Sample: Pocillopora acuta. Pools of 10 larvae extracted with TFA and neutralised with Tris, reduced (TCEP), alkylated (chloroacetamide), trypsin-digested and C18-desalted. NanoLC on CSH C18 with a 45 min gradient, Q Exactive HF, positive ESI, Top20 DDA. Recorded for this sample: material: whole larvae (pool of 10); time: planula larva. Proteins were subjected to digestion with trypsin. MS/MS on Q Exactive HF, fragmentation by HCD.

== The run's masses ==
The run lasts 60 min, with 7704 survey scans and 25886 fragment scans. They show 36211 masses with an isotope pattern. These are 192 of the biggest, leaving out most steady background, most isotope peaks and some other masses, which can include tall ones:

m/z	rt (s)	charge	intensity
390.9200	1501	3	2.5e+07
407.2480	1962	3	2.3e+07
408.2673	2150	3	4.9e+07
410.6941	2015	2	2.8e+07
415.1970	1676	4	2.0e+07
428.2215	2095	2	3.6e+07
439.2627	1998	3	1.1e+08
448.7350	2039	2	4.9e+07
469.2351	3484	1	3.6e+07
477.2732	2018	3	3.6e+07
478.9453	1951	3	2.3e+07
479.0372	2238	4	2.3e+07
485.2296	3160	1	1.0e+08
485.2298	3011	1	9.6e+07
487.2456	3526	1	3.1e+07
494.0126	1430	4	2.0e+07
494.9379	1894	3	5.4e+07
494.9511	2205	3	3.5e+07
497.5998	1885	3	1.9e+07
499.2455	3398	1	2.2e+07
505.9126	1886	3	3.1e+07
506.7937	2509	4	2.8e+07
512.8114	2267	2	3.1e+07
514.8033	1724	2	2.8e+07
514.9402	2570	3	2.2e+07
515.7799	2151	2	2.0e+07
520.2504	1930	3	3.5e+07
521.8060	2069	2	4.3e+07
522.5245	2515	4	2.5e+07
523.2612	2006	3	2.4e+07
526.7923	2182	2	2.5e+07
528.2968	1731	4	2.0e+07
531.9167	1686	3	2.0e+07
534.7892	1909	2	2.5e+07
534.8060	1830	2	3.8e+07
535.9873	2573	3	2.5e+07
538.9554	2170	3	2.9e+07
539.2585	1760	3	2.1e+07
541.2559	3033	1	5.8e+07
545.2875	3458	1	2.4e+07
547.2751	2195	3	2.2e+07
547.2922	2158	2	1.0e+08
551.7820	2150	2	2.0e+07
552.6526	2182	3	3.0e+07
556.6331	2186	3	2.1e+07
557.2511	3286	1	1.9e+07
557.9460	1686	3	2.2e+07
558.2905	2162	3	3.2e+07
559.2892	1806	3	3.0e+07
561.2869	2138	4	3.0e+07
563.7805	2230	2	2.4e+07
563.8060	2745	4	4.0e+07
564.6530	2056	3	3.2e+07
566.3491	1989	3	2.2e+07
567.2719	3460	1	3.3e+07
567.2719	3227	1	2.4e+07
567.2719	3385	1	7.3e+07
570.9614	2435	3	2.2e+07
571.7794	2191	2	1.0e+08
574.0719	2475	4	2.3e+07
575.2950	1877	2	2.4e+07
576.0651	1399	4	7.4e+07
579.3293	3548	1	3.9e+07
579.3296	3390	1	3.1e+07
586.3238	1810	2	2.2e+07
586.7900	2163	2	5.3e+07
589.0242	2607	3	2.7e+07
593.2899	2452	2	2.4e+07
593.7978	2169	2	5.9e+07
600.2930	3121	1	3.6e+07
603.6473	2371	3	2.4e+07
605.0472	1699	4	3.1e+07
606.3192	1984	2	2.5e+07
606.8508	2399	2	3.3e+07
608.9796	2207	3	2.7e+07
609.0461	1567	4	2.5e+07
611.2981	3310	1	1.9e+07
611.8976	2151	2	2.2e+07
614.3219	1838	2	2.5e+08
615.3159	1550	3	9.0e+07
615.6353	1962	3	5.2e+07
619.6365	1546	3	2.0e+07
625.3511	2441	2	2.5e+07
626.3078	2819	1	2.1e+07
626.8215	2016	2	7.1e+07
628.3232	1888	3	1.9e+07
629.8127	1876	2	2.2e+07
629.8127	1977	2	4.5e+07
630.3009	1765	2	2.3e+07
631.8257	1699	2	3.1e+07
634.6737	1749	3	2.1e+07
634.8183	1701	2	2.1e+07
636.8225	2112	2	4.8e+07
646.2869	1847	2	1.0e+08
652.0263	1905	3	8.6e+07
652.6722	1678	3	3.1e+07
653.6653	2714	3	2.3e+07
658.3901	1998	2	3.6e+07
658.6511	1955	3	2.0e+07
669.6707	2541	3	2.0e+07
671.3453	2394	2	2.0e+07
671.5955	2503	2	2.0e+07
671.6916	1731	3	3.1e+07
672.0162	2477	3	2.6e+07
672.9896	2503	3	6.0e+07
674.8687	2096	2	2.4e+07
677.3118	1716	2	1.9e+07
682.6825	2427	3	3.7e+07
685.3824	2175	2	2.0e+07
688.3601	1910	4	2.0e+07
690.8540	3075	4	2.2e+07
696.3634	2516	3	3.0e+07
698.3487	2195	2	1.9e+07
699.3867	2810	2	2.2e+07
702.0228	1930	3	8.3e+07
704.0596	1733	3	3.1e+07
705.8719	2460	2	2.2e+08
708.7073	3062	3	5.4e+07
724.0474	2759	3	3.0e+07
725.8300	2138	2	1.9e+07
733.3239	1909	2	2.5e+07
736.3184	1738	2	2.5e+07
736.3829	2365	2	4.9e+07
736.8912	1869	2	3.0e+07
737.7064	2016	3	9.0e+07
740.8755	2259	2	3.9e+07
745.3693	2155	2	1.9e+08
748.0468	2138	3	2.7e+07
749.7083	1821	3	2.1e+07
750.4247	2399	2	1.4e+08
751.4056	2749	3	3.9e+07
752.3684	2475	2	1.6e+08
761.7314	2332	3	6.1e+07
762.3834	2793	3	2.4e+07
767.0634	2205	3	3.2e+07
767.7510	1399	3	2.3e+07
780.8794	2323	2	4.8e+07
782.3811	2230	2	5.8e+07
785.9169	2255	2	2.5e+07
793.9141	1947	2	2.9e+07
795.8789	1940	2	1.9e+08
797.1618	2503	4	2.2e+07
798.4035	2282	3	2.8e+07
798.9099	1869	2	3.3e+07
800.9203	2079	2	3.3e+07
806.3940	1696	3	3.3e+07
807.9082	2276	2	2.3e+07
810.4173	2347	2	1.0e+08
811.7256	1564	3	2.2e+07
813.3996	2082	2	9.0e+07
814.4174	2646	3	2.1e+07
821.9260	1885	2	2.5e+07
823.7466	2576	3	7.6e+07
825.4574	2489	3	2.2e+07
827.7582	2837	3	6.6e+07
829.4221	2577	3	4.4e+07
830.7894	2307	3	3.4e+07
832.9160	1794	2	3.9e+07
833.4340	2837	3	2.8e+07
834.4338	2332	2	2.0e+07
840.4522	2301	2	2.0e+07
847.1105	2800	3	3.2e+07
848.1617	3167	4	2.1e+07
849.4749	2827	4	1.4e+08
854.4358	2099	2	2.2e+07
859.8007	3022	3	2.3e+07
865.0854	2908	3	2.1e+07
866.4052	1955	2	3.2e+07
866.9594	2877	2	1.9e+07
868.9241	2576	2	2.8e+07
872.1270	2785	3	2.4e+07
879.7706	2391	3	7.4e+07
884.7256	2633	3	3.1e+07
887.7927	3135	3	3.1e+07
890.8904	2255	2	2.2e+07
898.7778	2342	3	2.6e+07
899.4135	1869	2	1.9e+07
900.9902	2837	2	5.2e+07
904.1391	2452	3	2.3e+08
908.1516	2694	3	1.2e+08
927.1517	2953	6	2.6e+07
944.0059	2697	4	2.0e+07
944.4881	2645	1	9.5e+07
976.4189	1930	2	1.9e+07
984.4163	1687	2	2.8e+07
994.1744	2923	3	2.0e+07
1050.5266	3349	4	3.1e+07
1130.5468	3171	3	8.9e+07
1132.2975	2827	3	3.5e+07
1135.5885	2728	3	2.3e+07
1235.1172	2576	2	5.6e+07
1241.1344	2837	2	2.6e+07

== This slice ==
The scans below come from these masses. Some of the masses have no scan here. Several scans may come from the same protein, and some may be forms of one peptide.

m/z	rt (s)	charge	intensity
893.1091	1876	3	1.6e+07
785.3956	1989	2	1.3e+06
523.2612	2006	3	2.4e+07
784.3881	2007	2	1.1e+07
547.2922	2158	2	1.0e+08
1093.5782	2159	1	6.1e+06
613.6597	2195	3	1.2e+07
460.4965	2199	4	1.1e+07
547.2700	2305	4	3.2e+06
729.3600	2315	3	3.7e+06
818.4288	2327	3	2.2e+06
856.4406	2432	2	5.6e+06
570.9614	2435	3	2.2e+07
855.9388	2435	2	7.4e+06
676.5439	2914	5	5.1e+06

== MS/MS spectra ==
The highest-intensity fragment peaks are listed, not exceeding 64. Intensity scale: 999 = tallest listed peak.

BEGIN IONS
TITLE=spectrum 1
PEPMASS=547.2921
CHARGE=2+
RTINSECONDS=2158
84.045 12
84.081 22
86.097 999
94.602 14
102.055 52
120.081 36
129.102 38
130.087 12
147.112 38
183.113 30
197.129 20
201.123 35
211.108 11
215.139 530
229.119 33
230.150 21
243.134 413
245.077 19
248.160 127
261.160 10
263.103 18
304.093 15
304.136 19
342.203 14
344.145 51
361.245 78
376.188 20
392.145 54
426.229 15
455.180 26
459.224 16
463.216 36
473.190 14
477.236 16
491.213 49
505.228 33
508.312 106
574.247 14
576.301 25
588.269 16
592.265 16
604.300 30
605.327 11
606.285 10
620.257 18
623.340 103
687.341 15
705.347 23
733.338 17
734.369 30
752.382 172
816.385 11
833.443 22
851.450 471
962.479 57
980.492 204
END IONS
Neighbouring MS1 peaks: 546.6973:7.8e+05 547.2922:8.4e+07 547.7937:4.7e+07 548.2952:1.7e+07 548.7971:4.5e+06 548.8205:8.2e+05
Matched peaks:
147.112,y1 +K
248.160,y2 +T
361.245,y3 +L
508.312,y4 +F
623.340,y5 +D
752.382,y6 +E
851.450,y7 +V
426.229,y7^2
980.492,y8 +E
243.134,b2 +IE
342.203,b3 +V
733.338,b6 +EDF
129.102,y1-18
130.087,y1-17
230.150,y2-18
605.327,y5-18
734.369,y6-18
833.443,y7-18
962.479,y8-18
215.139,a2
705.347,a6
201.123,EV-28 internal
211.108,EV-18 internal
229.119,EV internal
245.077,ED internal
261.160,FL internal
263.103,DF internal
344.145,VED internal
376.188,DFL internal
392.145,EDF internal
473.190,EVED internal
477.236,DFLT internal
491.213,VEDF internal
505.228,EDFL internal
84.045,imm. E-18
84.081,imm. K-17
86.097,imm. L/I
102.055,imm. E
120.081,imm. F
Possible sequences:
1. IEVEDFLTK	high, 99%
From: Uncharacterized protein (pdam_00002946, A0A3M6U8U5, Pocillopora damicornis)

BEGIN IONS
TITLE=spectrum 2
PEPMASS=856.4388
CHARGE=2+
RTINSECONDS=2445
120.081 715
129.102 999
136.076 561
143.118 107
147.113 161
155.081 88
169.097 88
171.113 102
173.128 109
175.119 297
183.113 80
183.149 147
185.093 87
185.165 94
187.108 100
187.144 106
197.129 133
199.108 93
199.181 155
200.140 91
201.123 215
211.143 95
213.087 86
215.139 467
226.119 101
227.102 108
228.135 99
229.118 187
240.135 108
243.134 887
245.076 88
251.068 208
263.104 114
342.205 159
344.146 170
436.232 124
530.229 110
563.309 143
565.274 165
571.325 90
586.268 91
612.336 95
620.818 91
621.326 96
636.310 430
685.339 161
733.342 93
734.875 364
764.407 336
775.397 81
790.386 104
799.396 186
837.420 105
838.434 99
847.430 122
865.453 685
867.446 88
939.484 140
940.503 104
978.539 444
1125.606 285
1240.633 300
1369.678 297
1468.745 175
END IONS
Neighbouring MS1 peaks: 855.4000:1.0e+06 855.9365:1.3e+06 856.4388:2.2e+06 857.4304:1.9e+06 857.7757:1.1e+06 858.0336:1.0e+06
Matched peaks:
175.119,y1 +R
436.232,y3 +NF
565.274,y4 +E
636.310,y5 +A
764.407,y6 +K
865.453,y7 +T
978.539,y8 +L
1125.606,y9 +F
563.309,y9^2
1240.633,y10 +D
620.818,y10^2
1369.678,y11 +E
685.339,y11^2
1468.745,y12 +V
734.875,y12^2
799.396,y13^2 +E
243.134,b2 +IE
342.205,b3 +V
586.268,b5 +ED
733.342,b6 +F
790.386,y13-18^2
215.139,a2
847.430,parent-17^2
200.140,KA internal
201.123,EV-28 internal
229.118,EV internal
245.076,ED internal
263.104,DF internal
344.146,VED internal
120.081,imm. F
Possible sequences:
1. IEVEDFLTKAENFR selected as M+1	high, 99%
From: Uncharacterized protein (pdam_00002946, A0A3M6U8U5, Pocillopora damicornis)

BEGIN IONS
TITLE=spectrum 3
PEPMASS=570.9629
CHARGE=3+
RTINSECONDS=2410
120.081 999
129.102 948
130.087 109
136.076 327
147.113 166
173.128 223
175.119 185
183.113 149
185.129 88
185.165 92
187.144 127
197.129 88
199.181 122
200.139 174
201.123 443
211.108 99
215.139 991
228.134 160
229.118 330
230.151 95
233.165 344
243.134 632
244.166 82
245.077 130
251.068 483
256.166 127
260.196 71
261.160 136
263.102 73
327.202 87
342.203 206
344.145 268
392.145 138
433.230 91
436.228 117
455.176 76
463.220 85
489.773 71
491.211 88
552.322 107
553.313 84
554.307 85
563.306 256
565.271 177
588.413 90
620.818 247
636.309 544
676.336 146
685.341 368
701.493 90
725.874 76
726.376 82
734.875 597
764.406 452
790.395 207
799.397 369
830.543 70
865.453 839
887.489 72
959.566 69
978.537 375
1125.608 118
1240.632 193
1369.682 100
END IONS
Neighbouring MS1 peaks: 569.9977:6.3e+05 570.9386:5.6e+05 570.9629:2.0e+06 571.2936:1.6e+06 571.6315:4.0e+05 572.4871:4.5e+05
Relative to scan 1, the neutral mass is about 617.30 Da heavier. The peaks in common include that scan's b2 and b3. Shifted by that mass: that scan's y1 to 764.406 (y6 here), y2 to 865.453 (y7 here), y3 to 978.537 (y8 here), y4 to 1125.608 (y9 here), y5 to 1240.632 (y10 here).
Matched peaks:
175.119,y1 +R
436.228,y3 +NF
565.271,y4 +E
636.309,y5 +A
764.406,y6 +K
865.453,y7 +T
433.230,y7^2
978.537,y8 +L
489.773,y8^2
1125.608,y9 +F
563.306,y9^2
1240.632,y10 +D
620.818,y10^2
1369.682,y11 +E
685.341,y11^2
734.875,y12^2 +V
799.397,y13^2 +E
243.134,b2 +IE
342.203,b3 +V
676.336,y11-18^2
725.874,y12-18^2
790.395,y13-18^2
215.139,a2
200.139,KA internal
201.123,EV-28 internal
211.108,EV-18 internal
229.118,EV internal
230.151,TK internal
233.165,FL-28 internal
245.077,ED internal
261.160,FL internal
263.102,DF internal
344.145,VED internal
392.145,EDF internal
491.211,VEDF internal
120.081,imm. F
726.376,y12-18^2 M+1
Possible sequences:
1. IEVEDFLTKAENFR	high, 99%
From: Uncharacterized protein (pdam_00002946, A0A3M6U8U5, Pocillopora damicornis)

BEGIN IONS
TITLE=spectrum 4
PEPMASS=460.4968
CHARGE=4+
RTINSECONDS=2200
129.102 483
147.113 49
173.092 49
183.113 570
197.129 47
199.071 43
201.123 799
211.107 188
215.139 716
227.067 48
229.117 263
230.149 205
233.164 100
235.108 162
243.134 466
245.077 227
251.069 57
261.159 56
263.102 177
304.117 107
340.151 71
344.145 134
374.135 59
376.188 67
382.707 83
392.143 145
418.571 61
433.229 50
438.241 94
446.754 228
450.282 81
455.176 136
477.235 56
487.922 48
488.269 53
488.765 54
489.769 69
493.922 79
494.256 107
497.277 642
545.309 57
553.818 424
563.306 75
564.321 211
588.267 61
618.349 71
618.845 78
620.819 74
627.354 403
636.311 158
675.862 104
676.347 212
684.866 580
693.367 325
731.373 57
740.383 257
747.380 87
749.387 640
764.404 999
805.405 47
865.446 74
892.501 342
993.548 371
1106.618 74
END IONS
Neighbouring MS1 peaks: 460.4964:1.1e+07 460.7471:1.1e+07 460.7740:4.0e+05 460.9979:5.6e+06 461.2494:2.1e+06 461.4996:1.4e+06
Against scan 3, the neutral mass is about 128.09 Da heavier. Shared peaks include scan 3's b2. Shifted by that mass: that scan's y3 to 564.321 (y4 here), y4 to 693.367 (y5 here), y5 to 764.404 (y6 here), y6 to 892.501 (y7 here), y7 to 993.548 (y8 here).
Matched peaks:
147.113,y1 +K
450.282,y3 +FR
564.321,y4 +N
693.367,y5 +E
764.404,y6 +A
382.707,y6^2
892.501,y7 +K
446.754,y7^2
993.548,y8 +T
497.277,y8^2
553.818,y9^2 +L
627.354,y10^2 +F
418.571,y10^3
684.866,y11^2 +D
749.387,y12^2 +E
243.134,b2 +IE
129.102,y1-18
676.347,y5-17
747.380,y6-17
438.241,y7-17^2
488.269,y8-18^2
488.765,y8-17^2
545.309,y9-17^2
618.349,y10-18^2
618.845,y10-17^2
675.862,y11-18^2
740.383,y12-18^2
215.139,a2
201.123,EV-28 internal
211.107,EV-18 internal
227.067,ED-18 internal
229.117,EV internal
230.149,TK internal
233.164,FL-28 internal
235.108,DF-28 internal
245.077,ED internal
261.159,FL internal
263.102,DF internal
344.145,VED internal
374.135,EDF-18 internal
376.188,DFL internal
392.143,EDF internal
477.235,DFLT internal
Possible sequences:
1. IEVEDFLTKAENFRK	high, 99%
From: Uncharacterized protein (pdam_00002946, A0A3M6U8U5, Pocillopora damicornis)

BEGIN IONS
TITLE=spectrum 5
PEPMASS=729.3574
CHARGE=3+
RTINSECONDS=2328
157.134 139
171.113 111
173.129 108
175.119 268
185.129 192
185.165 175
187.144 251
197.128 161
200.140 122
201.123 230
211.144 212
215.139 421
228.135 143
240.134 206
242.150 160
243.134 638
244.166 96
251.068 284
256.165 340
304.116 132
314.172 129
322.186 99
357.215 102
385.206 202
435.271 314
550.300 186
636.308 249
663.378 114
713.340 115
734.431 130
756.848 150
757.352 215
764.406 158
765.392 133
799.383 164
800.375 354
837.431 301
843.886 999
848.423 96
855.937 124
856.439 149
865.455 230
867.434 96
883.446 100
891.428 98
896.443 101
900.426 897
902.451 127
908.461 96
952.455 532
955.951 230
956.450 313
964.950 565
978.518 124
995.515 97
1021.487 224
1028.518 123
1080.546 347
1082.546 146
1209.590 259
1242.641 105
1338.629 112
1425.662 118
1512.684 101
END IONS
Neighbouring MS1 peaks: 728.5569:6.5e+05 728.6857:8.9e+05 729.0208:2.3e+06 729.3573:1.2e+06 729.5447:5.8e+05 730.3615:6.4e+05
Matched peaks:
175.119,y1 +R
322.186,y2 +F
636.308,y5 +AEN
764.406,y6 +K
865.455,y7 +T
978.518,y8 +L
799.383,y13^2
855.937,y14^2 +I
848.423,y7-17
856.439,y14^2 M+1
Possible sequences:
1. NCEKIEVEDFLTKAENFR selected as M+1	medium, 80%
2. N[+0.9840]CEKIEVEDFLTKAENFR	very low, 10%
Either deamidation, or the instrument picked a heavier isotope.
From: Uncharacterized protein (pdam_00002946, A0A3M6U8U5, Pocillopora damicornis)

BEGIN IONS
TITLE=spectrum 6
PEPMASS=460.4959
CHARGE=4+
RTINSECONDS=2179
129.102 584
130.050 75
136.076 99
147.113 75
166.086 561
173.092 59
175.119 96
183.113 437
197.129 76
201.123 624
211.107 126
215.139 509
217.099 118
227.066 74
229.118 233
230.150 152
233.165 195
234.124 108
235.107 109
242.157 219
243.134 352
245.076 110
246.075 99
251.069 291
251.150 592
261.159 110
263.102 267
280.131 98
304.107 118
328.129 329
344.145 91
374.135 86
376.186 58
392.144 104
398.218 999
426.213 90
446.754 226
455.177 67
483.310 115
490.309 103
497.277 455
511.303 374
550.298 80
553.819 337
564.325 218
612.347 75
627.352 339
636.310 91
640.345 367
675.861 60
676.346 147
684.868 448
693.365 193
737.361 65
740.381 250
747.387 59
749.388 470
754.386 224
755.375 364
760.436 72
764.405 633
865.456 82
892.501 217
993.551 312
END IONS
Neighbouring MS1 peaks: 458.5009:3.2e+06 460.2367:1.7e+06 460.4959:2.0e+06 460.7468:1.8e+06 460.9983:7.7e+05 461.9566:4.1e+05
The same precursor as scan 4 and at about the same time. Recurring here: that scan's y7, y7^2, y8, y8^2, y9^2, y10^2, y11^2 and y12^2.
Matched peaks:
147.113,y1 +K
564.325,y4 +NFR
693.365,y5 +E
764.405,y6 +A
892.501,y7 +K
446.754,y7^2
993.551,y8 +T
497.277,y8^2
553.819,y9^2 +L
627.352,y10^2 +F
684.868,y11^2 +D
749.388,y12^2 +E
243.134,b2 +IE
129.102,y1-18
676.346,y5-17
675.861,y11-18^2
740.381,y12-18^2
215.139,a2
344.145,VED internal
374.135,EDF-18 internal
376.186,DFL internal
392.144,EDF internal
Possible sequences:
1. IEVEDFLTKAENFRK	high, 99%
From: Uncharacterized protein (pdam_00002946, A0A3M6U8U5, Pocillopora damicornis)

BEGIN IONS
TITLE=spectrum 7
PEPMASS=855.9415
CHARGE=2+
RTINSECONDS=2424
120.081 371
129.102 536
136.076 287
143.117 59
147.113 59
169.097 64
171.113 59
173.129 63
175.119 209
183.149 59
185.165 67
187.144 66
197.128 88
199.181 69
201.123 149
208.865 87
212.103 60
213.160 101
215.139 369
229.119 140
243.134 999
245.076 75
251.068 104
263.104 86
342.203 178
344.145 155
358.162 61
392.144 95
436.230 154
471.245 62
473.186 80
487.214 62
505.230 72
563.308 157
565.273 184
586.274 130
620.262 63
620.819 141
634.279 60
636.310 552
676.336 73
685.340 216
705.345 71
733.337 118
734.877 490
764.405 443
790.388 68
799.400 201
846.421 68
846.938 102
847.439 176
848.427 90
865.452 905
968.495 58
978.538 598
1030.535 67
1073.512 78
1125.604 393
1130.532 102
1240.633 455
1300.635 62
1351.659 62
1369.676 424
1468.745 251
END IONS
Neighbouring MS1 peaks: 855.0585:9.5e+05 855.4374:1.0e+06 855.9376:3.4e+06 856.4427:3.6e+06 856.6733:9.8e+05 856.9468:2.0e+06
The same neutral mass as scan 3, at another charge and at about the same time. Shared peaks include that scan's y9, y9^2, y10, y10^2, y11, y11^2, y12^2 and y13^2.
Matched peaks:
175.119,y1 +R
436.230,y3 +NF
565.273,y4 +E
636.310,y5 +A
764.405,y6 +K
865.452,y7 +T
978.538,y8 +L
1125.604,y9 +F
563.308,y9^2
1240.633,y10 +D
620.819,y10^2
1369.676,y11 +E
685.340,y11^2
1468.745,y12 +V
734.877,y12^2
799.400,y13^2 +E
243.134,b2 +IE
342.203,b3 +V
471.245,b4 +E
586.274,b5 +D
733.337,b6 +F
846.421,b7 +L
848.427,y7-17
1351.659,y11-18
676.336,y11-18^2
790.388,y13-18^2
215.139,a2
705.345,a6
846.938,parent-18^2
201.123,EV-28 internal
229.119,EV internal
245.076,ED internal
263.104,DF internal
344.145,VED internal
358.162,EVE internal
392.144,EDF internal
473.186,EVED internal
505.230,EDFL internal
120.081,imm. F
847.439,parent-18^2 M+1
Possible sequences:
1. IEVEDFLTKAENFR	high, 99%
From: Uncharacterized protein (pdam_00002946, A0A3M6U8U5, Pocillopora damicornis)

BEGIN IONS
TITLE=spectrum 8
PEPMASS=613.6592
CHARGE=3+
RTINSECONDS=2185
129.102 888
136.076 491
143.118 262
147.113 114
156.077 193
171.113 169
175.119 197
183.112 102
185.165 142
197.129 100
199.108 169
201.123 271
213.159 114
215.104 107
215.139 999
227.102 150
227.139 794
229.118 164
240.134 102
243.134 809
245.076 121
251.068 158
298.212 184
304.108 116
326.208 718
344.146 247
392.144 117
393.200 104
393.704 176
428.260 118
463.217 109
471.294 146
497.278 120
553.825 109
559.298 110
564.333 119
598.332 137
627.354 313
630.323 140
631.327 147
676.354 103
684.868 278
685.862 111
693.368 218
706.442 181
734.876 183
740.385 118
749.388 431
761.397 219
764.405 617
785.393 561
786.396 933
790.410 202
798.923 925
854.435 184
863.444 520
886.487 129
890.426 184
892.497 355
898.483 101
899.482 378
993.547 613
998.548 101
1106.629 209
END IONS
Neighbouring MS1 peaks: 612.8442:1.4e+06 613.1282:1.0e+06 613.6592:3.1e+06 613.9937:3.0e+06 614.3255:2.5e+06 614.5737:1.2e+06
The same neutral mass as scan 6, at another charge and at about the same time. Shared peaks include that scan's y5, y6, y7, y8, y8^2, y10^2, y11^2 and y12^2.
Matched peaks:
147.113,y1 +K
693.368,y5
764.405,y6 +A
892.497,y7 +K
993.547,y8 +T
497.278,y8^2
1106.629,y9 +L
627.354,y10^2 +F
684.868,y11^2 +D
749.388,y12^2 +E
798.923,y13^2 +V
863.444,y14^2 +E
243.134,b2 +IE
129.102,y1-18
740.385,y12-18^2
790.410,y13-17^2
854.435,y14-18^2
215.139,a2
201.123,EV-28 internal
229.118,EV internal
245.076,ED internal
344.146,VED internal
392.144,EDF internal
Possible sequences:
1. IEVEDFLTKAENFRK	high, 99%
From: Uncharacterized protein (pdam_00002946, A0A3M6U8U5, Pocillopora damicornis)

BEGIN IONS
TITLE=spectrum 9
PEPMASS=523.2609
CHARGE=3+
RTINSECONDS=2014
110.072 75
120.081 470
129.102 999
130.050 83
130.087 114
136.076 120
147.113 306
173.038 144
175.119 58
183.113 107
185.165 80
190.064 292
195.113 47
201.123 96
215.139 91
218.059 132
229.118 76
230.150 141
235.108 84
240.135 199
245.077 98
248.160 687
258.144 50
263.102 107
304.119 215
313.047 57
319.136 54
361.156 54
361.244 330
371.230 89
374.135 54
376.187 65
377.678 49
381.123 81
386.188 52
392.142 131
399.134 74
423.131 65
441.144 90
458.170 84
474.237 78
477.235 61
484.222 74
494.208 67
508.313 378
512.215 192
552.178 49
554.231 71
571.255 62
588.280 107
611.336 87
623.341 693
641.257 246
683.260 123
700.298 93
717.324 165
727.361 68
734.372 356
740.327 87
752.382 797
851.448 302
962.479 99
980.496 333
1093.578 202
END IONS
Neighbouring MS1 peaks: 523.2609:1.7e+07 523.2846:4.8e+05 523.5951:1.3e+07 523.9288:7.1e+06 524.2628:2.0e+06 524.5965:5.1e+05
Relative to scan 1, the neutral mass is about 474.19 Da heavier. The peaks in common include that scan's y1, y2, y3, y4, y5, y6, y7 and y8. Shifted by that mass: that scan's b2 to 717.324 (b6 here).
Matched peaks:
147.113,y1 +K
248.160,y2 +T
361.244,y3 +L
508.313,y4 +F
623.341,y5 +D
752.382,y6 +E
851.448,y7 +V
980.496,y8 +E
1093.578,y9 +I
611.336,y10^2 +K
727.361,y12^2 +CE
218.059,b2 +NC
588.280,b5 +EKI
717.324,b6 +E
129.102,y1-18
130.087,y1-17
230.150,y2-18
734.372,y6-18
962.479,y8-18
458.170,b4-17
571.255,b5-17
700.298,b6-17
190.064,a2
201.123,EV-28 internal
215.139,LT internal
229.118,EV internal
235.108,DF-28 internal
240.135,EK-18 internal
245.077,ED internal
258.144,EK internal
263.102,DF internal
361.156,CEK internal
371.230,EKI internal
374.135,EDF-18 internal
376.187,DFL internal
392.142,EDF internal
474.237,CEKI internal
477.235,DFLT internal
120.081,imm. F
Possible sequences:
1. NCEKIEVEDFLTK	fairly high, 90%
From: Uncharacterized protein (pdam_00002946, A0A3M6U8U5, Pocillopora damicornis)

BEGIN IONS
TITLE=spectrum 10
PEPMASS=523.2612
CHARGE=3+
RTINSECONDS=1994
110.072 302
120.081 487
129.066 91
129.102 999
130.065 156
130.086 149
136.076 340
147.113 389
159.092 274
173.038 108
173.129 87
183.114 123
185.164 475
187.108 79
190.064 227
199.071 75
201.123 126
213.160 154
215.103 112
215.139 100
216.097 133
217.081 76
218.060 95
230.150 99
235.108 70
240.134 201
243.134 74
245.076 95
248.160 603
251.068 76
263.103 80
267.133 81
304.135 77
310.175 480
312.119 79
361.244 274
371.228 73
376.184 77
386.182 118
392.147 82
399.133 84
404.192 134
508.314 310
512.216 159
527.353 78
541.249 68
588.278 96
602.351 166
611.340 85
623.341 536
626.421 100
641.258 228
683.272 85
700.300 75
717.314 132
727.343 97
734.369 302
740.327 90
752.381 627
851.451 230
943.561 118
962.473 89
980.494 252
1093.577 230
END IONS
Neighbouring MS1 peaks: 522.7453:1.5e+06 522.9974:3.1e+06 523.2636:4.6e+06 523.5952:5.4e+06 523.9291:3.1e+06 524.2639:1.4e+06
Same precursor as scan 9 and at about the same time. Shared peaks include scan 9's y3, y4, y5, y6, y7, y8, y9 and y10^2.
Matched peaks:
147.113,y1 +K
248.160,y2 +T
361.244,y3 +L
508.314,y4 +F
623.341,y5 +D
752.381,y6 +E
851.451,y7 +V
980.494,y8 +E
1093.577,y9 +I
611.340,y10^2 +K
218.060,b2 +NC
588.278,b5 +EKI
129.102,y1-18
130.086,y1-17
230.150,y2-18
734.369,y6-18
700.300,b6-17
190.064,a2
215.139,LT internal
217.081,ED-28 internal
235.108,DF-28 internal
243.134,IE internal
245.076,ED internal
263.103,DF internal
371.228,EKI internal
376.184,DFL internal
392.147,EDF internal
120.081,imm. F
Possible sequences:
1. NCEKIEVEDFLTK	fairly high, 90%
From: Uncharacterized protein (pdam_00002946, A0A3M6U8U5, Pocillopora damicornis)

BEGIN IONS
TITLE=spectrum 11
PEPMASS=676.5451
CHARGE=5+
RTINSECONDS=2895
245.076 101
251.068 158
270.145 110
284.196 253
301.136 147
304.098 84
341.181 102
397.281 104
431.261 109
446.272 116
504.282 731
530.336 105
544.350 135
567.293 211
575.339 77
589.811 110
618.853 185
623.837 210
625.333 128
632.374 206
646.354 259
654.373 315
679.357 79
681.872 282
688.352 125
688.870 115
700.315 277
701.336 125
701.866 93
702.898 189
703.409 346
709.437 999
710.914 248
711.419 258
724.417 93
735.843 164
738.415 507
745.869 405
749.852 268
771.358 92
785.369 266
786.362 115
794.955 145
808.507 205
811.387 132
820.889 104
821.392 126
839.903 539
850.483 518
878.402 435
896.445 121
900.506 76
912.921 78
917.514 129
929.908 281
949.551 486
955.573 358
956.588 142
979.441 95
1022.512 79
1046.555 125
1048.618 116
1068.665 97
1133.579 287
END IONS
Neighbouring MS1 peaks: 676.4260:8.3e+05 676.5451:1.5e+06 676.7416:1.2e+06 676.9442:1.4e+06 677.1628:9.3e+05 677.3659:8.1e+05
Matched peaks:
504.282,y4
632.374,y5 +K
703.409,y6 +A
850.483,y7 +F
949.551,y8 +V
1048.618,y9 +V
575.339,y10^2 +T
618.853,y11^2 +S
654.373,y12^2 +A
710.914,y13^2 +L
1022.512,b8
700.315,b11^2 +FDD
749.852,b12^2 +V
785.369,b13^2 +A
820.889,b14^2 +A
878.402,b15^2 +D
929.908,b16^2 +C
979.441,b17^2 +V
301.136,b5-17^2
284.196,VLA internal
711.419,y13^2 M+1
821.392,b14^2 M+1
Possible sequences:
1. AENFRKFEFDDVAADCVLASTVVFAKPPYK selected as M+1	fairly high, 90%
From: Uncharacterized protein (pdam_00002946, A0A3M6U8U5, Pocillopora damicornis)

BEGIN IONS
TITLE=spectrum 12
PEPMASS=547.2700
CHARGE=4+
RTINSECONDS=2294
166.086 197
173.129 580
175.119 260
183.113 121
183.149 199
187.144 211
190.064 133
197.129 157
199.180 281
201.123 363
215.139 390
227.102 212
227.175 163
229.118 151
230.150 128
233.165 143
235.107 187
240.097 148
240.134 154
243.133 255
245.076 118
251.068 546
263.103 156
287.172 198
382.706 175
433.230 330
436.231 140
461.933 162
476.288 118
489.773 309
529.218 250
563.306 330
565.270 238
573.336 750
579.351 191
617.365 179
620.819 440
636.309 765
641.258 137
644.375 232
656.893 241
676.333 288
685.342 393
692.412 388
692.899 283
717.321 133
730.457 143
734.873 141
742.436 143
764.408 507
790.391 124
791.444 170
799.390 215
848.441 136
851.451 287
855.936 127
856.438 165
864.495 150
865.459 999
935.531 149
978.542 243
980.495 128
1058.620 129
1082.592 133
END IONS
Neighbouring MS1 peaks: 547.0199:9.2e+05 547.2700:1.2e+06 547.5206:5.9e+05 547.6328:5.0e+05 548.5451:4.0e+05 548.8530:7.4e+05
Matched peaks:
175.119,y1 +R
436.231,y3 +NF
565.270,y4 +E
636.309,y5 +A
764.408,y6 +K
382.706,y6^2
865.459,y7 +T
433.230,y7^2
978.542,y8 +L
489.773,y8^2
563.306,y9^2 +F
620.819,y10^2 +D
685.342,y11^2 +E
734.873,y12^2 +V
799.390,y13^2 +E
855.936,y14^2 +I
717.321,b6
676.333,y11-18^2
790.391,y13-18^2
190.064,a2
187.144,LT-28 internal
197.129,LT-18 internal
201.123,EV-28 internal
215.139,LT internal
229.118,EV internal
230.150,TK internal
235.107,DF-28 internal
243.133,IE internal
245.076,ED internal
263.103,DF internal
856.438,y14^2 M+1
Possible sequences:
1. NCEKIEVEDFLTKAENFR selected as M+1	fairly high, 90%
From: Uncharacterized protein (pdam_00002946, A0A3M6U8U5, Pocillopora damicornis)

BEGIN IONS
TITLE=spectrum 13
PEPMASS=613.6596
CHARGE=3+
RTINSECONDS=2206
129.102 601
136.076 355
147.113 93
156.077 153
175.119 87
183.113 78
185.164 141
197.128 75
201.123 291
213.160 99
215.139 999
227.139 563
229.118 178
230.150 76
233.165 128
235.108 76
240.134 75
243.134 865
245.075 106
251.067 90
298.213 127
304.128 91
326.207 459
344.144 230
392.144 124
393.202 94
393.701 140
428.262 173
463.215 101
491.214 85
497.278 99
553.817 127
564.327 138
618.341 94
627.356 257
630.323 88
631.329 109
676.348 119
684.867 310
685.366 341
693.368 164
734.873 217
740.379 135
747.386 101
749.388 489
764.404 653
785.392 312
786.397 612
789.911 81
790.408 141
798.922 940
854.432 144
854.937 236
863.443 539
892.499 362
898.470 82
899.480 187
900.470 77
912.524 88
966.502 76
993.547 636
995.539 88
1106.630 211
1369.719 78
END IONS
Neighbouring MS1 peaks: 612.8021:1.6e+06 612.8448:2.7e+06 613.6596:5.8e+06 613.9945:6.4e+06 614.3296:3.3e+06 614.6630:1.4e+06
Same neutral mass as scan 4, at another charge and at about the same time. The peaks in common include scan 4's y6, y7, y8, y8^2, y9^2, y10^2, y11^2 and y12^2.
Matched peaks:
147.113,y1 +K
564.327,y4 +NFR
693.368,y5 +E
764.404,y6 +A
892.499,y7 +K
993.547,y8 +T
497.278,y8^2
1106.630,y9 +L
553.817,y9^2
627.356,y10^2 +F
684.867,y11^2 +D
749.388,y12^2 +E
798.922,y13^2 +V
863.443,y14^2 +E
243.134,b2 +IE
129.102,y1-18
740.379,y12-18^2
789.911,y13-18^2
790.408,y13-17^2
854.432,y14-18^2
854.937,y14-17^2
215.139,a2
201.123,EV-28 internal
229.118,EV internal
230.150,TK internal
245.075,ED internal
344.144,VED internal
392.144,EDF internal
491.214,VEDF internal
685.366,y11^2 M+1
Possible sequences:
1. IEVEDFLTKAENFRK	high, 99%
From: Uncharacterized protein (pdam_00002946, A0A3M6U8U5, Pocillopora damicornis)

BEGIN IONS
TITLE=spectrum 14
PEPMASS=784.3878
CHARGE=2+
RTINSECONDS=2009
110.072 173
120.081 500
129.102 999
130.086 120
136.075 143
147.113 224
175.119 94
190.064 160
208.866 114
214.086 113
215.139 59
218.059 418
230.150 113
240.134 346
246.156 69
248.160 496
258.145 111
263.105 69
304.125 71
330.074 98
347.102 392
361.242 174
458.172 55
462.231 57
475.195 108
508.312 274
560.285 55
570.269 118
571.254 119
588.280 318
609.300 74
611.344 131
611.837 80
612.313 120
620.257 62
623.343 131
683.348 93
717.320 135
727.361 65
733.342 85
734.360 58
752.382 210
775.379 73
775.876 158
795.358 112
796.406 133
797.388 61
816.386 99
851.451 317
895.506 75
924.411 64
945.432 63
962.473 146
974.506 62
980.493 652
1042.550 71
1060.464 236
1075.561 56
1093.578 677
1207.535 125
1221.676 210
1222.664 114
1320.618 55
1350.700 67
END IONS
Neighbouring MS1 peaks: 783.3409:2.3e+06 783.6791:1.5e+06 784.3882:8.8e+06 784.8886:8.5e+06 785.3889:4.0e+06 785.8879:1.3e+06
The same neutral mass as scan 9, in a different charge state and at about the same time. Shared peaks include that scan's y4, y5, y6, y7, y8, y9, y10^2 and y12^2.
Matched peaks:
147.113,y1 +K
248.160,y2 +T
361.242,y3 +L
508.312,y4 +F
623.343,y5 +D
752.382,y6 +E
851.451,y7 +V
980.493,y8 +E
1093.578,y9 +I
1221.676,y10 +K
611.344,y10^2
1350.700,y11 +E
727.361,y12^2 +C
218.059,b2 +NC
347.102,b3 +E
475.195,b4 +K
588.280,b5 +I
717.320,b6 +E
816.386,b7 +V
945.432,b8 +E
1060.464,b9 +D
1207.535,b10 +F
1320.618,b11 +L
129.102,y1-18
130.086,y1-17
230.150,y2-18
734.360,y6-18
962.473,y8-18
1075.561,y9-18
330.074,b3-17
458.172,b4-17
570.269,b5-18
571.254,b5-17
190.064,a2
560.285,a5
775.379,parent-18^2
775.876,parent-17^2
215.139,LT internal
240.134,EK-18 internal
258.145,EK internal
120.081,imm. F
Possible sequences:
1. NCEKIEVEDFLTK	fairly high, 90%
From: Uncharacterized protein (pdam_00002946, A0A3M6U8U5, Pocillopora damicornis)

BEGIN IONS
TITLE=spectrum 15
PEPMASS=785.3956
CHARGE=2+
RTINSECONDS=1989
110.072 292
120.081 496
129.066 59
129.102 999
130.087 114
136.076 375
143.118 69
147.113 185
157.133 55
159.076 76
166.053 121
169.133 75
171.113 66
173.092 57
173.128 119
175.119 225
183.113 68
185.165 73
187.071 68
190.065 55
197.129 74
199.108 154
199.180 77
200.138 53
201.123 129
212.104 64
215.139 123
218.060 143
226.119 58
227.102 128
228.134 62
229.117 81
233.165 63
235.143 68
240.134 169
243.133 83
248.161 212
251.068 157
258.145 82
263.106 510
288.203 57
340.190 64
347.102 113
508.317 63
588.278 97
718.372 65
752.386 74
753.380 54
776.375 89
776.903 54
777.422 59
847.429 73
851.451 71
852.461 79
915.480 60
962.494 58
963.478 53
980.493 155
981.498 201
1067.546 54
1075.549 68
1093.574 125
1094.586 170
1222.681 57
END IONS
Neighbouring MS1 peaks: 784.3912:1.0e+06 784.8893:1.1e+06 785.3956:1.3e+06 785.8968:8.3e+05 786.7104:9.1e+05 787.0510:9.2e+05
Matched peaks:
147.113,y1 +K
248.161,y2 +T
508.317,y4 +FL
752.386,y6 +ED
851.451,y7 +V
980.493,y8 +E
1093.574,y9 +I
218.060,b2 +NC
347.102,b3 +E
588.278,b5 +KI
129.102,y1-18
130.087,y1-17
190.065,a2
120.081,imm. F
852.461,y7 M+1
981.498,y8 M+1
1094.586,y9 M+1
Possible sequences:
1. NCEKIEVEDFLTK selected as M+2	fairly high, 90%
From: Uncharacterized protein (pdam_00002946, A0A3M6U8U5, Pocillopora damicornis)

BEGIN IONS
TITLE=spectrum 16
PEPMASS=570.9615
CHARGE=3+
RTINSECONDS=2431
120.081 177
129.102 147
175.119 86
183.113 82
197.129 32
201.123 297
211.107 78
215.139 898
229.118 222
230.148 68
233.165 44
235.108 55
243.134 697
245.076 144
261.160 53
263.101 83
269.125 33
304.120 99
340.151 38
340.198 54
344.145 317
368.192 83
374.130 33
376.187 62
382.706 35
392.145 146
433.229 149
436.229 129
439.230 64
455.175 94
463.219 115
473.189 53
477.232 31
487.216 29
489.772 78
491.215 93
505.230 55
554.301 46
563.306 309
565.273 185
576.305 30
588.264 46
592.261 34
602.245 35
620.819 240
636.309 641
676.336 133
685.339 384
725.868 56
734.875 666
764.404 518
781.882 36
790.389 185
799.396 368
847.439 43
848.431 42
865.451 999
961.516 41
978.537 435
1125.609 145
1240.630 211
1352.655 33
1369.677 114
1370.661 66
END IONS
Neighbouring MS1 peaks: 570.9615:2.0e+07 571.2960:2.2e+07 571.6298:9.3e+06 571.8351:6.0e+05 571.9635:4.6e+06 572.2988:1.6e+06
The same precursor as scan 3 and at about the same time. The peaks in common include that scan's y9, y9^2, y10, y10^2, y11, y11^2, y12^2 and y13^2.
Matched peaks:
175.119,y1 +R
436.229,y3 +NF
565.273,y4 +E
636.309,y5 +A
764.404,y6 +K
382.706,y6^2
865.451,y7 +T
433.229,y7^2
978.537,y8 +L
489.772,y8^2
1125.609,y9 +F
563.306,y9^2
1240.630,y10 +D
620.819,y10^2
1369.677,y11 +E
685.339,y11^2
734.875,y12^2 +V
799.396,y13^2 +E
243.134,b2 +IE
847.439,y7-18
848.431,y7-17
961.516,y8-17
554.301,y9-18^2
1352.655,y11-17
676.336,y11-18^2
725.868,y12-18^2
790.389,y13-18^2
215.139,a2
201.123,EV-28 internal
211.107,EV-18 internal
229.118,EV internal
230.148,TK internal
233.165,FL-28 internal
235.108,DF-28 internal
245.076,ED internal
261.160,FL internal
263.101,DF internal
344.145,VED internal
376.187,DFL internal
392.145,EDF internal
473.189,EVED internal
477.232,DFLT internal
491.215,VEDF internal
505.230,EDFL internal
120.081,imm. F
Possible sequences:
1. IEVEDFLTKAENFR	high, 99%
From: Uncharacterized protein (pdam_00002946, A0A3M6U8U5, Pocillopora damicornis)

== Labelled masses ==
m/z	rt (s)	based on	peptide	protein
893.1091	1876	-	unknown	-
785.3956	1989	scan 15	NCEKIEVEDFLTK selected as M+2	Uncharacterized protein (A0A3M6U8U5)
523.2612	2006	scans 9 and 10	NCEKIEVEDFLTK	Uncharacterized protein (A0A3M6U8U5)
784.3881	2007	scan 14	NCEKIEVEDFLTK	Uncharacterized protein (A0A3M6U8U5)
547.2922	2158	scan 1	IEVEDFLTK	Uncharacterized protein (A0A3M6U8U5)
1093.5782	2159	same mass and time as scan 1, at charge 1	IEVEDFLTK	Uncharacterized protein (A0A3M6U8U5)
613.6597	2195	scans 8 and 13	IEVEDFLTKAENFRK	Uncharacterized protein (A0A3M6U8U5)
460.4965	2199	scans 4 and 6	IEVEDFLTKAENFRK	Uncharacterized protein (A0A3M6U8U5)
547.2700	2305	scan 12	NCEKIEVEDFLTKAENFR selected as M+1	Uncharacterized protein (A0A3M6U8U5)
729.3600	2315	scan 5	NCEKIEVEDFLTKAENFR selected as M+1 (uncertain)	Uncharacterized protein (A0A3M6U8U5)
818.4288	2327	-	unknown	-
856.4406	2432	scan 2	IEVEDFLTKAENFR selected as M+1	Uncharacterized protein (A0A3M6U8U5)
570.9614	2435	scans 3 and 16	IEVEDFLTKAENFR	Uncharacterized protein (A0A3M6U8U5)
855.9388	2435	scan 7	IEVEDFLTKAENFR	Uncharacterized protein (A0A3M6U8U5)
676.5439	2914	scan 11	AENFRKFEFDDVAADCVLASTVVFAKPPYK selected as M+1	Uncharacterized protein (A0A3M6U8U5)

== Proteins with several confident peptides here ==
- Scans 1, 2, 3, 4, 5, 6, 7, 8, 9, 10, 11, 12, 13, 14, 15 and 16: 6 peptides of Uncharacterized protein (pdam_00002946, A0A3M6U8U5, Pocillopora damicornis). These scans cover residues 73-115 of its 177 residues.